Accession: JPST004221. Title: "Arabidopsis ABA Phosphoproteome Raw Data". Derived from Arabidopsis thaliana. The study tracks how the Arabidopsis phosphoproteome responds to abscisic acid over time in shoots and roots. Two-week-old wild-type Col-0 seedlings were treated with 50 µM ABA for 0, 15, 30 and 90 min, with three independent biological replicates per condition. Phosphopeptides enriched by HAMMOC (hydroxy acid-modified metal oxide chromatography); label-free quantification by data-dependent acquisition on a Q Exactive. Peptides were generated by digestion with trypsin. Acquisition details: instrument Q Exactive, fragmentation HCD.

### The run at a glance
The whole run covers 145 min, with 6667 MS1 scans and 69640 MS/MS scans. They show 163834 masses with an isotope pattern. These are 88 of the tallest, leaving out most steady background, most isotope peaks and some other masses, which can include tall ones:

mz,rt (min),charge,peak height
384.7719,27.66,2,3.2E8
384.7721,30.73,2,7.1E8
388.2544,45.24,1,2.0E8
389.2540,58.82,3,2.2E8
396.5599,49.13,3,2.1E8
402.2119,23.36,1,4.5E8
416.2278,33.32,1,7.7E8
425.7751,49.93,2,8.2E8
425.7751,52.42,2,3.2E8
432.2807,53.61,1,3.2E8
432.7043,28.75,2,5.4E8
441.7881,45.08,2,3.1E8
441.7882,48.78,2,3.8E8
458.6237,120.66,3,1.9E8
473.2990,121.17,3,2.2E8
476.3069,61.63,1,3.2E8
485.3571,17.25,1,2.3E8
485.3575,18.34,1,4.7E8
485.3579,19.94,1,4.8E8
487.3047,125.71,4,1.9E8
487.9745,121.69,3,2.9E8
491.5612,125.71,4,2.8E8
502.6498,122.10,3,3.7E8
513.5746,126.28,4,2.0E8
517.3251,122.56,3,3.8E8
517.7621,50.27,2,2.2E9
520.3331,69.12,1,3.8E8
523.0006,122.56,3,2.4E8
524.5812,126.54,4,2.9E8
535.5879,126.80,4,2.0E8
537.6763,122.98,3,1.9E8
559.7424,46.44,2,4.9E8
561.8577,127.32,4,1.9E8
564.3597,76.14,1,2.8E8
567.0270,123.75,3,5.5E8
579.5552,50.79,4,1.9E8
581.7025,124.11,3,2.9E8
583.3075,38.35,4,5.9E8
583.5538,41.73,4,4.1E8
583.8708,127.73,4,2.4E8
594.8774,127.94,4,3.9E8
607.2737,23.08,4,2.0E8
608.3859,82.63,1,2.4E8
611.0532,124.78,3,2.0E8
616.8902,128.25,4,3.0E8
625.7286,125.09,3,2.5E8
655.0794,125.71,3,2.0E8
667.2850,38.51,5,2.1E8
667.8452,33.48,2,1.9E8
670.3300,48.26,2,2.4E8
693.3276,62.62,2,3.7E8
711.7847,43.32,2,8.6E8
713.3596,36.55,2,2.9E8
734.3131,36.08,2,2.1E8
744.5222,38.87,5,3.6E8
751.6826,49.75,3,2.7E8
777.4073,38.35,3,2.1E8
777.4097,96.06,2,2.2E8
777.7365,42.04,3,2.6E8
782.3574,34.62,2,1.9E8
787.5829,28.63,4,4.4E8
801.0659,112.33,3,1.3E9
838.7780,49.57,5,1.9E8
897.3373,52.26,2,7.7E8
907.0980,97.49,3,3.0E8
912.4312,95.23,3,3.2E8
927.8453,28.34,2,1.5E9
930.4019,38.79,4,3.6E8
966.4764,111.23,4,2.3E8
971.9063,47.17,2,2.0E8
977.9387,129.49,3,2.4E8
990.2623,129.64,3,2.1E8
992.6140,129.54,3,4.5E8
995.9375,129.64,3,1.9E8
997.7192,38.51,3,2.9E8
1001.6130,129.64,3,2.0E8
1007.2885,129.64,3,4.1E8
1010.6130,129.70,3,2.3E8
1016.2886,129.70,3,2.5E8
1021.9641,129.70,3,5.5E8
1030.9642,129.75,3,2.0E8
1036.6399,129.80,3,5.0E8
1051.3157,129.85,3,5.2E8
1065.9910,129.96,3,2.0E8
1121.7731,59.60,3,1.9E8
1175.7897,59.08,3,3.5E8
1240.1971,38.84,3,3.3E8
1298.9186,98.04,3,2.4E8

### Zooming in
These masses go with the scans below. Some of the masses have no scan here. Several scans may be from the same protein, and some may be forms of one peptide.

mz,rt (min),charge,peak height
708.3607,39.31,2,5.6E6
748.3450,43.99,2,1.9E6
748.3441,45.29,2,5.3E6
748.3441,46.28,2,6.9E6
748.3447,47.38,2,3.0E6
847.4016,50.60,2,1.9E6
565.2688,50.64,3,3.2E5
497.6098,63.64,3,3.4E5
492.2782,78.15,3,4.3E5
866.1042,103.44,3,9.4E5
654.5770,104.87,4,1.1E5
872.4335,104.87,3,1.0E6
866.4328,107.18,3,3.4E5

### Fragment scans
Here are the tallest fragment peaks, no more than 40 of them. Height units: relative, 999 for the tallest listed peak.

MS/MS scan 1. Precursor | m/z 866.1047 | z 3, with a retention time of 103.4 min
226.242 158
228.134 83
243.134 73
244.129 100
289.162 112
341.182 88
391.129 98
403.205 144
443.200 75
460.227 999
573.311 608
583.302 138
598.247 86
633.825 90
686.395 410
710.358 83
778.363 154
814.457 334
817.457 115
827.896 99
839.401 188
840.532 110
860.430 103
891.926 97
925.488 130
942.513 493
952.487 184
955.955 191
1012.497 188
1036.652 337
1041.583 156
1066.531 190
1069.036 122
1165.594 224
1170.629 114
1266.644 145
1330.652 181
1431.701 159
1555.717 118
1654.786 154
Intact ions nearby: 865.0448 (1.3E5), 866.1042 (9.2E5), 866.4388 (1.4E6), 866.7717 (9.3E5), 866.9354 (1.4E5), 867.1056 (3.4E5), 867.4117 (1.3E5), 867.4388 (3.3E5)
First choice: GRDT[Dehydrated]LGQEINVTC[Carbamidomethyl]EVQQLLGNNR (toss-up); else GRD[Dehydrated]TLGQEINVTC[Carbamidomethyl]EVQQLLGNNR (long shot)
Source protein: ATP synthase subunit beta, chloroplastic (atpB, P19366)
Peak identities for the first candidate:
226.242 158 ?
228.134 83 internal-IN
243.134 73 internal-EI
244.129 100 ?
289.162 112 y2+
341.182 88 ?
391.129 98 internal-TC[Carbamidomethyl]E
403.205 144 y3+
443.200 75 y4-NH3+
460.227 999 y4+
573.311 608 y5+
583.302 138 b11++
598.247 86 ?
633.825 90 b12++
686.395 410 y6+
710.358 83 b7+
778.363 154 b14++
814.457 334 y7+
817.457 115 ?
827.896 99 b15++
839.401 188 b8+
840.532 110 ?
860.430 103 p-NH3+++
891.926 97 b16++
925.488 130 y8-NH3+
942.513 493 y8+
952.487 184 b9+
955.955 191 b17++
1012.497 188 b18++
1036.652 337 ?
1041.583 156 y9+
1066.531 190 b10+
1069.036 122 b19++
1165.594 224 b11+
1170.629 114 y10+
1266.644 145 b12+
1330.652 181 y11+
1431.701 159 y12+
1555.717 118 b14+
1654.786 154 b15+

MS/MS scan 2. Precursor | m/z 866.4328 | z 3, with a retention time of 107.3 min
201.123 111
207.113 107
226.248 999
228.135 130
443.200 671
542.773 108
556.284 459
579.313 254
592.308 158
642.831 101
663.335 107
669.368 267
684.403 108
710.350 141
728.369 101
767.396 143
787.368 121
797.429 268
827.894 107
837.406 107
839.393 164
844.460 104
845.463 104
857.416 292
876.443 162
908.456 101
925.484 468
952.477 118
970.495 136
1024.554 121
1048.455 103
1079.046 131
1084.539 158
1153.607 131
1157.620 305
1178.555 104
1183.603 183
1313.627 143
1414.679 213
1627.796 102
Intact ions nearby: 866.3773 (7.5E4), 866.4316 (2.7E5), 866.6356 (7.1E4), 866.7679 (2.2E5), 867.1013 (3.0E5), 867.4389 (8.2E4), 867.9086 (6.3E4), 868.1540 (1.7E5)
First choice: GRDTLGQEINVTC[Carbamidomethyl]EVQQLLGN[Ammonia-loss]NR (long shot); else GRDTLGQEINVTC[Carbamidomethyl]EVQQLLGNN[Ammonia-loss]R (long shot)
Source protein: ATP synthase subunit beta, chloroplastic (atpB, P19366), if the peptide is right
Peak identities for the first candidate:
201.123 111 internal-VT
207.113 107 ?
226.248 999 ?
228.135 130 internal-IN
443.200 671 y4+
542.773 108 b10++
556.284 459 y5+
579.313 254 ?
592.308 158 b11++
642.831 101 b12++
663.335 107 ?
669.368 267 y6+
684.403 108 ?
710.350 141 ?
728.369 101 b7+
767.396 143 ?
787.368 121 b14++
797.429 268 y7+
827.894 107 b15-H2O++
837.406 107 ?
839.393 164 ?
844.460 104 ?
845.463 104 ?
857.416 292 b8+
876.443 162 ?
908.456 101 y8-NH3+
925.484 468 y8+
952.477 118 b9-H2O+
970.495 136 b9+
1024.554 121 y9+
1048.455 103 ?
1079.046 131 ?
1084.539 158 b10+
1153.607 131 y10+
1157.620 305 ?
1178.555 104 ?
1183.603 183 b11+
1313.627 143 y11+
1414.679 213 y12+
1627.796 102 y14+

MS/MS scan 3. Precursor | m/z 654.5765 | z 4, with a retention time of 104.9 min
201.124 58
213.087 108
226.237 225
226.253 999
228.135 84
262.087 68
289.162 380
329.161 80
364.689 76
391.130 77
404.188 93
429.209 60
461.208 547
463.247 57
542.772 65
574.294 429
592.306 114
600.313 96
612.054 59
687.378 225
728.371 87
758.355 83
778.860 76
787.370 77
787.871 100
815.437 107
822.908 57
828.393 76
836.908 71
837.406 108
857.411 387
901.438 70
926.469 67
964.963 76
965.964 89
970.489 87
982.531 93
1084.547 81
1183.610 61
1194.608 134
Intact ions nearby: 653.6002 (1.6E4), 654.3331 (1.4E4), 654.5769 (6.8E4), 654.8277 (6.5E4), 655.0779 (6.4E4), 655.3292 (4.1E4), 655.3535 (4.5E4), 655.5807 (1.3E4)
First choice: GRDTLGQEINVTC[Carbamidomethyl]EVQQLLGN[Deamidated]NR (very likely)
Source protein: ATP synthase subunit beta, chloroplastic (atpB, P19366)
Peak identities:
201.124 58 internal-VT
213.087 108 ?
226.237 225 ?
226.253 999 ?
228.135 84 internal-IN
262.087 68 internal-TC[Carbamidomethyl]
289.162 380 y2+
329.161 80 b3+
364.689 76 b7++
391.130 77 internal-TC[Carbamidomethyl]E
404.188 93 y3+
429.209 60 b8++
461.208 547 y4+
463.247 57 ?
542.772 65 b10++
574.294 429 y5+
592.306 114 b11++
600.313 96 b6+
612.054 59 ?
687.378 225 y6+
728.371 87 b7+
758.355 83 ?
778.860 76 b14-NH3++
787.370 77 b14++
787.871 100 b14++ M+1
815.437 107 y7+
822.908 57 ?
828.393 76 b15-NH3++
836.908 71 b15++
837.406 108 b15++ M+1
857.411 387 b8+
901.438 70 ?
926.469 67 y8-NH3+
964.963 76 b17++
965.964 89 ?
970.489 87 b9+
982.531 93 ?
1084.547 81 b10+
1183.610 61 b11+
1194.608 134 ?

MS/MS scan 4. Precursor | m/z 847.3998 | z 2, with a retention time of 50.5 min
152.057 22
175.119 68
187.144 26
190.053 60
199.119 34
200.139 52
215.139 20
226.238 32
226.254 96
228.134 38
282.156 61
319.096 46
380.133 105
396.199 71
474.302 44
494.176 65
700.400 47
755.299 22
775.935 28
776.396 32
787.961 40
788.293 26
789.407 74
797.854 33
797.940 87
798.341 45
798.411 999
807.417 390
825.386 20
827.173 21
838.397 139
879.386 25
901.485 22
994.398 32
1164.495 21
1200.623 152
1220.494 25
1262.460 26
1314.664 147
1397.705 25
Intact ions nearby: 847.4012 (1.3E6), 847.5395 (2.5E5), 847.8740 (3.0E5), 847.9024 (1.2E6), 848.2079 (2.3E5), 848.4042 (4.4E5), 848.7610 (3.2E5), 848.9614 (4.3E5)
First choice: [Acetyl]-RT[Phospho]NPTTSNPEVSIR (near certain)
Source protein: ATP synthase subunit beta, chloroplastic (atpB, P19366)
Peak identities:
152.057 22 ?
175.119 68 y1+
187.144 26 ?
190.053 60 ?
199.119 34 b1+
200.139 52 ?
215.139 20 ?
226.238 32 ?
226.254 96 ?
228.134 38 ?
282.156 61 b2-H3PO4+
319.096 46 ?
380.133 105 b2+
396.199 71 b3-H3PO4+
474.302 44 y4+
494.176 65 b3+
700.400 47 y6+
755.299 22 ?
775.935 28 ?
776.396 32 ?
787.961 40 ?
788.293 26 ?
789.407 74 ?
797.854 33 ?
797.940 87 ?
798.341 45 ?
798.411 999 p-H3PO4++
807.417 390 ?
825.386 20 ?
827.173 21 ?
838.397 139 p-H2O++
879.386 25 ?
901.485 22 ?
994.398 32 b8+
1164.495 21 ?
1200.623 152 y11+
1220.494 25 b10+
1262.460 26 ?
1314.664 147 y12+
1397.705 25 y13-H3PO4+

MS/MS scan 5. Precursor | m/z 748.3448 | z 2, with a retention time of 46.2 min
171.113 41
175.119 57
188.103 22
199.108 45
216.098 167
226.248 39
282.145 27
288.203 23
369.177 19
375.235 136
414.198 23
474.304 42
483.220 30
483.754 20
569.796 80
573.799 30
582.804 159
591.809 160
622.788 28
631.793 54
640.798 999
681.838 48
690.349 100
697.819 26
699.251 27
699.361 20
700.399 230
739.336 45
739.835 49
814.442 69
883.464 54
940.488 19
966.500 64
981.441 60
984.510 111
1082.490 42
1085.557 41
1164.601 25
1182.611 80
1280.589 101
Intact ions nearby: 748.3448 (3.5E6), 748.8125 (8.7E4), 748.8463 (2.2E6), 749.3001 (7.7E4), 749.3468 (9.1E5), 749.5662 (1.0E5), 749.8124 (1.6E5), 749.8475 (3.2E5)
Compared with scan 4, the neutral mass is about 198.11 Da lighter. Shared peaks include that scan's y1+, y4+ and y6+.
First choice: TNPTTS[Phospho]NPEVSIR (near certain)
Source protein: ATP synthase subunit beta, chloroplastic (atpB, P19366)
Peak identities:
171.113 41 internal-PT-CO
175.119 57 y1+
188.103 22 a2+
199.108 45 internal-PT
216.098 167 b2+
226.248 39 ?
282.145 27 ?
288.203 23 y2+
369.177 19 ?
375.235 136 y3+
414.198 23 b4+
474.304 42 y4+
483.220 30 ?
483.754 20 ?
569.796 80 ?
573.799 30 ?
582.804 159 ?
591.809 160 y11-H3PO4++
622.788 28 ?
631.793 54 y11-H2O++
640.798 999 y11++
681.838 48 ?
690.349 100 ?
697.819 26 y12++
699.251 27 ?
699.361 20 p-H3PO4++
700.399 230 y6+
739.336 45 p-H2O++
739.835 49 p-NH3++
814.442 69 y7+
883.464 54 y8-H3PO4+
940.488 19 ?
966.500 64 ?
981.441 60 y8+
984.510 111 y9-H3PO4+
1082.490 42 y9+
1085.557 41 y10-H3PO4+
1164.601 25 ?
1182.611 80 y11-H3PO4+
1280.589 101 y11+

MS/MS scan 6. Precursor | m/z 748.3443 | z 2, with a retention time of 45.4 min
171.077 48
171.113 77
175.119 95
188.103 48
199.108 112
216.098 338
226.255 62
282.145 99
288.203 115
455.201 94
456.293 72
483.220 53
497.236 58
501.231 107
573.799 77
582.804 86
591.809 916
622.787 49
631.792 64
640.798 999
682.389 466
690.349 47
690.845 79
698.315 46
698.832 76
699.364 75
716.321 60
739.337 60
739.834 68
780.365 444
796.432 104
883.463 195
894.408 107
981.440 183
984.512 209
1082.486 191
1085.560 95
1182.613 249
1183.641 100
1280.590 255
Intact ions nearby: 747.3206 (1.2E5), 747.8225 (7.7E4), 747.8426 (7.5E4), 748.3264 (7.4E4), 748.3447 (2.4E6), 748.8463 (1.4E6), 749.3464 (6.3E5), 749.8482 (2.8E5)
Same precursor as scan 5. A modification may sit on another residue here, which would move the fragments between the two sites. The peaks in common include that scan's b2+, y1+, y2+, y8+, y9+, y11+ and y11++.
First choice: TNPTTSNPEVS[Phospho]IR (near certain)
Source protein: ATP synthase subunit beta, chloroplastic (atpB, P19366)
Peak identities:
171.077 48 ?
171.113 77 internal-PT-CO
175.119 95 y1+
188.103 48 a2+
199.108 112 internal-PT
216.098 338 b2+
226.255 62 ?
282.145 99 ?
288.203 115 y2+
455.201 94 y3+
456.293 72 y4-H3PO4+
483.220 53 ?
497.236 58 b5-H2O+
501.231 107 internal-PTTSN
573.799 77 ?
582.804 86 ?
591.809 916 y11-H3PO4++
622.787 49 ?
631.792 64 y11-H2O++
640.798 999 y11++
682.389 466 y6-H3PO4+
690.349 47 ?
690.845 79 ?
698.315 46 b7-H2O+
698.832 76 ?
699.364 75 ?
716.321 60 b7+
739.337 60 p-H2O++
739.834 68 p-NH3++
780.365 444 y6+
796.432 104 y7-H3PO4+
883.463 195 y8-H3PO4+
894.408 107 y7+
981.440 183 y8+
984.512 209 y9-H3PO4+
1082.486 191 y9+
1085.560 95 y10-H3PO4+
1182.613 249 y11-H3PO4+
1183.641 100 ?
1280.590 255 y11+

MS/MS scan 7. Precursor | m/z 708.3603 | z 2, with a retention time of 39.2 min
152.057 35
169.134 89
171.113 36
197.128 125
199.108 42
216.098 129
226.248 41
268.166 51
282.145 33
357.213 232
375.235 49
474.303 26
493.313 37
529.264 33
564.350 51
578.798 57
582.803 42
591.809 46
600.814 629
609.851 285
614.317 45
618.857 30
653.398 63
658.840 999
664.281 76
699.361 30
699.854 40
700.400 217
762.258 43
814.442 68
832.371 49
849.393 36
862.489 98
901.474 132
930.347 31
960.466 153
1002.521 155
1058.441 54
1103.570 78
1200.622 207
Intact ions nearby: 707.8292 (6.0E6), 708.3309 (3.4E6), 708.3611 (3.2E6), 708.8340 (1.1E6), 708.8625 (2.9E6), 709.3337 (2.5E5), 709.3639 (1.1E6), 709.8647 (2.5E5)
Relative to scan 6, the neutral mass is about 79.97 Da lighter. Shared peaks include scan 6's b2+. Shifted by that mass: scan 6's y3+ to 375.235, y6+ to 700.400, y7+ to 814.442, y8+ to 901.474, y9+ to 1002.521.
First choice: TNPTTSNPEVSIR (near certain)
Source protein: ATP synthase subunit beta, chloroplastic (atpB, P19366)
Peak identities:
152.057 35 ?
169.134 89 ?
171.113 36 ?
197.128 125 ?
199.108 42 ?
216.098 129 b2+
226.248 41 ?
268.166 51 ?
282.145 33 ?
357.213 232 ?
375.235 49 y3+
474.303 26 y4+
493.313 37 ?
529.264 33 ?
564.350 51 ?
578.798 57 ?
582.803 42 ?
591.809 46 y11-H2O++
600.814 629 y11++
609.851 285 ?
614.317 45 ?
618.857 30 ?
653.398 63 ?
658.840 999 ?
664.281 76 ?
699.361 30 p-H2O++
699.854 40 ?
700.400 217 y6+
762.258 43 ?
814.442 68 y7+
832.371 49 ?
849.393 36 ?
862.489 98 ?
901.474 132 y8+
930.347 31 ?
960.466 153 ?
1002.521 155 y9+
1058.441 54 ?
1103.570 78 y10+
1200.622 207 y11+

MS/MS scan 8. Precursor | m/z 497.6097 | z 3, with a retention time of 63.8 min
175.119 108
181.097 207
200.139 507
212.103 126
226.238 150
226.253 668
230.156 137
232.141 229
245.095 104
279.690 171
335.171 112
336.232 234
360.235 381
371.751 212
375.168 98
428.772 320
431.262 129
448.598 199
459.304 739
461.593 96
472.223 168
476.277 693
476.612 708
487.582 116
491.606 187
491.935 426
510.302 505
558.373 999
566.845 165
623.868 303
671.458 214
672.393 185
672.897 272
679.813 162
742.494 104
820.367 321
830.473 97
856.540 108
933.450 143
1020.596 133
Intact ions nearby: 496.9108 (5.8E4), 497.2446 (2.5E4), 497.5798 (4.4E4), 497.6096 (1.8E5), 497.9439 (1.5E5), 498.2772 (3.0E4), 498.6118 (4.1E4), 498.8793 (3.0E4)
First choice: M[Oxidation]PNIYNALVVKGR (near certain)
Source protein: ATP synthase subunit beta, chloroplastic (atpB, P19366)
Peak identities:
175.119 108 y1+
181.097 207 b2-CH4SO+
200.139 507 ?
212.103 126 internal-PN
226.238 150 ?
226.253 668 ?
230.156 137 y4++
232.141 229 y2+
245.095 104 b2+
279.690 171 y5++
335.171 112 ?
336.232 234 y6++
360.235 381 y3+
371.751 212 y7++
375.168 98 ?
428.772 320 y8++
431.262 129 ?
448.598 199 y12+++
459.304 739 y4+
461.593 96 ?
472.223 168 b4+
476.277 693 p-CH4SO+++
476.612 708 p-CH4SO+++ M+1
487.582 116 ?
491.606 187 p-H2O+++
491.935 426 p-NH3+++
510.302 505 y9++
558.373 999 y5+
566.845 165 y10++
623.868 303 y11++
671.458 214 y6+
672.393 185 y12++
672.897 272 y12++ M+1
679.813 162 ?
742.494 104 y7+
820.367 321 b7+
830.473 97 ?
856.540 108 y8+
933.450 143 b8+
1020.596 133 ?

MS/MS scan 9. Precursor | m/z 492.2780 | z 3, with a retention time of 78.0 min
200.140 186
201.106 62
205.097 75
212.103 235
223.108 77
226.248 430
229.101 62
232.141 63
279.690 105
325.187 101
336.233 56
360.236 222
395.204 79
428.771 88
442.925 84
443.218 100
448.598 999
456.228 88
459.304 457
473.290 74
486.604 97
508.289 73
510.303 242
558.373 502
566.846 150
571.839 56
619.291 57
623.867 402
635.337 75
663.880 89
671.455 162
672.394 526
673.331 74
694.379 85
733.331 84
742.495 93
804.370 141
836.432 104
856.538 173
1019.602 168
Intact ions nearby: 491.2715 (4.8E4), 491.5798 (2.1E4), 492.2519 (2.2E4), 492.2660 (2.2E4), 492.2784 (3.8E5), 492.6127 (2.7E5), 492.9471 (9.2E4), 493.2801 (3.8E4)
Compared with scan 8, the neutral mass is about 16.00 Da lighter. The peaks in common include scan 8's y7+, y8+, y8++, y9++, y10++, y11++, y12++ and y12+++. Shifted by that mass: scan 8's b2+ to 229.101, b4+ to 456.228, b7+ to 804.370.
First choice: MPNIYNALVVKGR (near certain)
Source protein: ATP synthase subunit beta, chloroplastic (atpB, P19366)
Peak identities:
200.140 186 ?
201.106 62 a2+
205.097 75 ?
212.103 235 internal-PN
223.108 77 ?
226.248 430 ?
229.101 62 b2+
232.141 63 y2+
279.690 105 y5++
325.187 101 internal-PNI
336.233 56 y6++
360.236 222 y3+
395.204 79 ?
428.771 88 y8++
442.925 84 ?
443.218 100 ?
448.598 999 y12+++
456.228 88 b4+
459.304 457 y4+
473.290 74 ?
486.604 97 p-NH3+++
508.289 73 ?
510.303 242 y9++
558.373 502 y5+
566.846 150 y10++
571.839 56 ?
619.291 57 b5+
623.867 402 y11++
635.337 75 ?
663.880 89 y12-NH3++
671.455 162 y6+
672.394 526 y12++
673.331 74 internal-PNIYNA
694.379 85 ?
733.331 84 b6+
742.495 93 y7+
804.370 141 b7+
836.432 104 ?
856.538 173 y8+
1019.602 168 y9+

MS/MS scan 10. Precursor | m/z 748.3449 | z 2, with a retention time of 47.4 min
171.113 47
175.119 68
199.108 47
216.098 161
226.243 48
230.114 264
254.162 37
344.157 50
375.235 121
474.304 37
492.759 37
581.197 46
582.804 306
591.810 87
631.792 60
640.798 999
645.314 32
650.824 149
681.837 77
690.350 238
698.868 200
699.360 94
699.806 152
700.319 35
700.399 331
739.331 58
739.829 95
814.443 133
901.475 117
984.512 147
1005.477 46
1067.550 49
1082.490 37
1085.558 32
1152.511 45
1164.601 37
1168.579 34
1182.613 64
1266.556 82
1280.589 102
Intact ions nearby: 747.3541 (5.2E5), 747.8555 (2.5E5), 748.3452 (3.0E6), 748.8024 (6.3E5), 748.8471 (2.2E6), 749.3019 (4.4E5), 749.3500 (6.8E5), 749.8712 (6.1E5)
Same precursor as scan 5. A modification may sit on another residue here, which would move the fragments between the two sites. Recurring here: scan 5's y1+, y3+, y4+, y6+, y7+, y9+, y11+ and y11++.
First choice: TNPTT[Phospho]SNPEVSIR (very likely)
Source protein: ATP synthase subunit beta, chloroplastic (atpB, P19366)
Peak identities:
171.113 47 internal-PT-CO
175.119 68 y1+
199.108 47 internal-PT
216.098 161 b2+
226.243 48 ?
230.114 264 ?
254.162 37 ?
344.157 50 ?
375.235 121 y3+
474.304 37 y4+
492.759 37 y9-H3PO4++
581.197 46 internal-PTT[Phospho]SN
582.804 306 ?
591.810 87 y11-H3PO4++
631.792 60 y11-H2O++
640.798 999 y11++
645.314 32 ?
650.824 149 ?
681.837 77 ?
690.350 238 ?
698.868 200 ?
699.360 94 p-H3PO4++
699.806 152 ?
700.319 35 ?
700.399 331 y6+
739.331 58 p-H2O++
739.829 95 p-NH3++
814.443 133 y7+
901.475 117 y8+
984.512 147 y9-H3PO4+
1005.477 46 ?
1067.550 49 ?
1082.490 37 y9+
1085.558 32 y10-H3PO4+
1152.511 45 ?
1164.601 37 ?
1168.579 34 ?
1182.613 64 y11-H3PO4+
1266.556 82 ?
1280.589 102 y11+

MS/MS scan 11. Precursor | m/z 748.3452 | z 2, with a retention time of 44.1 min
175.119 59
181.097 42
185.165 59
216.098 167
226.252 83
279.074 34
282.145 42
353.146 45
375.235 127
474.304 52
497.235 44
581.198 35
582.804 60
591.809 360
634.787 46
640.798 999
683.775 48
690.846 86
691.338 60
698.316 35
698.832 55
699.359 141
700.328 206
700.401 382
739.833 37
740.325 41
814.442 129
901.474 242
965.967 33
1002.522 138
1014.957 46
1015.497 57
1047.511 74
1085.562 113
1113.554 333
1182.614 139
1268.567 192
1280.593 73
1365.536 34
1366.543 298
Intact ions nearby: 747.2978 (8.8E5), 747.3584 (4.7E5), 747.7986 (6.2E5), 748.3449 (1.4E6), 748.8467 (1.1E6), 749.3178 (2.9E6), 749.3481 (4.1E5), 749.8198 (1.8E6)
Same precursor as scan 10, but 3 min earlier. A modification may sit on another residue here, which would move the fragments between the two sites. Shared peaks include that scan's y1+, y3+, y4+, y6+, y7+, y8+, y11+ and y11++.
First choice: TNPT[Phospho]TSNPEVSIR (near certain)
Source protein: ATP synthase subunit beta, chloroplastic (atpB, P19366)
Peak identities:
175.119 59 y1+
181.097 42 ?
185.165 59 ?
216.098 167 b2+
226.252 83 ?
279.074 34 internal-PT[Phospho]
282.145 42 ?
353.146 45 ?
375.235 127 y3+
474.304 52 y4+
497.235 44 b5-H3PO4+
581.198 35 internal-PT[Phospho]TSN
582.804 60 ?
591.809 360 y11-H3PO4++
634.787 46 ?
640.798 999 y11++
683.775 48 ?
690.846 86 ?
691.338 60 ?
698.316 35 b7-H3PO4+
698.832 55 ?
699.359 141 p-H3PO4++
700.328 206 ?
700.401 382 y6+
739.833 37 p-NH3++
740.325 41 ?
814.442 129 y7+
901.474 242 y8+
965.967 33 ?
1002.522 138 y9+
1014.957 46 ?
1015.497 57 ?
1047.511 74 ?
1085.562 113 y10-H3PO4+
1113.554 333 ?
1182.614 139 y11-H3PO4+
1268.567 192 ?
1280.593 73 y11+
1365.536 34 ?
1366.543 298 ?

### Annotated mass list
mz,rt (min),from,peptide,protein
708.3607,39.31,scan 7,TNPTTSNPEVSIR,atpB
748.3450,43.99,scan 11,TNPT[Phospho]TSNPEVSIR,atpB
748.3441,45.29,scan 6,TNPTTSNPEVS[Phospho]IR,atpB
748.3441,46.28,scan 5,TNPTTS[Phospho]NPEVSIR,atpB
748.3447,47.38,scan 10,TNPTT[Phospho]SNPEVSIR,atpB
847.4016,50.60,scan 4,[Acetyl]-RT[Phospho]NPTTSNPEVSIR,atpB
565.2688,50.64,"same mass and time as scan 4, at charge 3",[Acetyl]-RT[Phospho]NPTTSNPEVSIR,atpB
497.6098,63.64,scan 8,M[Oxidation]PNIYNALVVKGR,atpB
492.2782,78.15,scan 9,MPNIYNALVVKGR,atpB
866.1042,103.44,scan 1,GRDT[Dehydrated]LGQEINVTC[Carbamidomethyl]EVQQLLGNNR (site uncertain),atpB
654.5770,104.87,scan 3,GRDTLGQEINVTC[Carbamidomethyl]EVQQLLGN[Deamidated]NR,atpB
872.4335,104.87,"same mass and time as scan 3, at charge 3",GRDTLGQEINVTC[Carbamidomethyl]EVQQLLGN[Deamidated]NR,atpB
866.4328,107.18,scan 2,GRDTLGQEINVTC[Carbamidomethyl]EVQQLLGN[Ammonia-loss]NR (only a guess),"atpB, if the peptide is right"

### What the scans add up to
- Scans 1, 3, 4, 5, 6, 7, 8, 9, 10 and 11: 4 peptides of ATP synthase subunit beta, chloroplastic (atpB, P19366). These scans cover residues 2-15 and 40-73 of its 498 residues. Scan 2 may belong here too.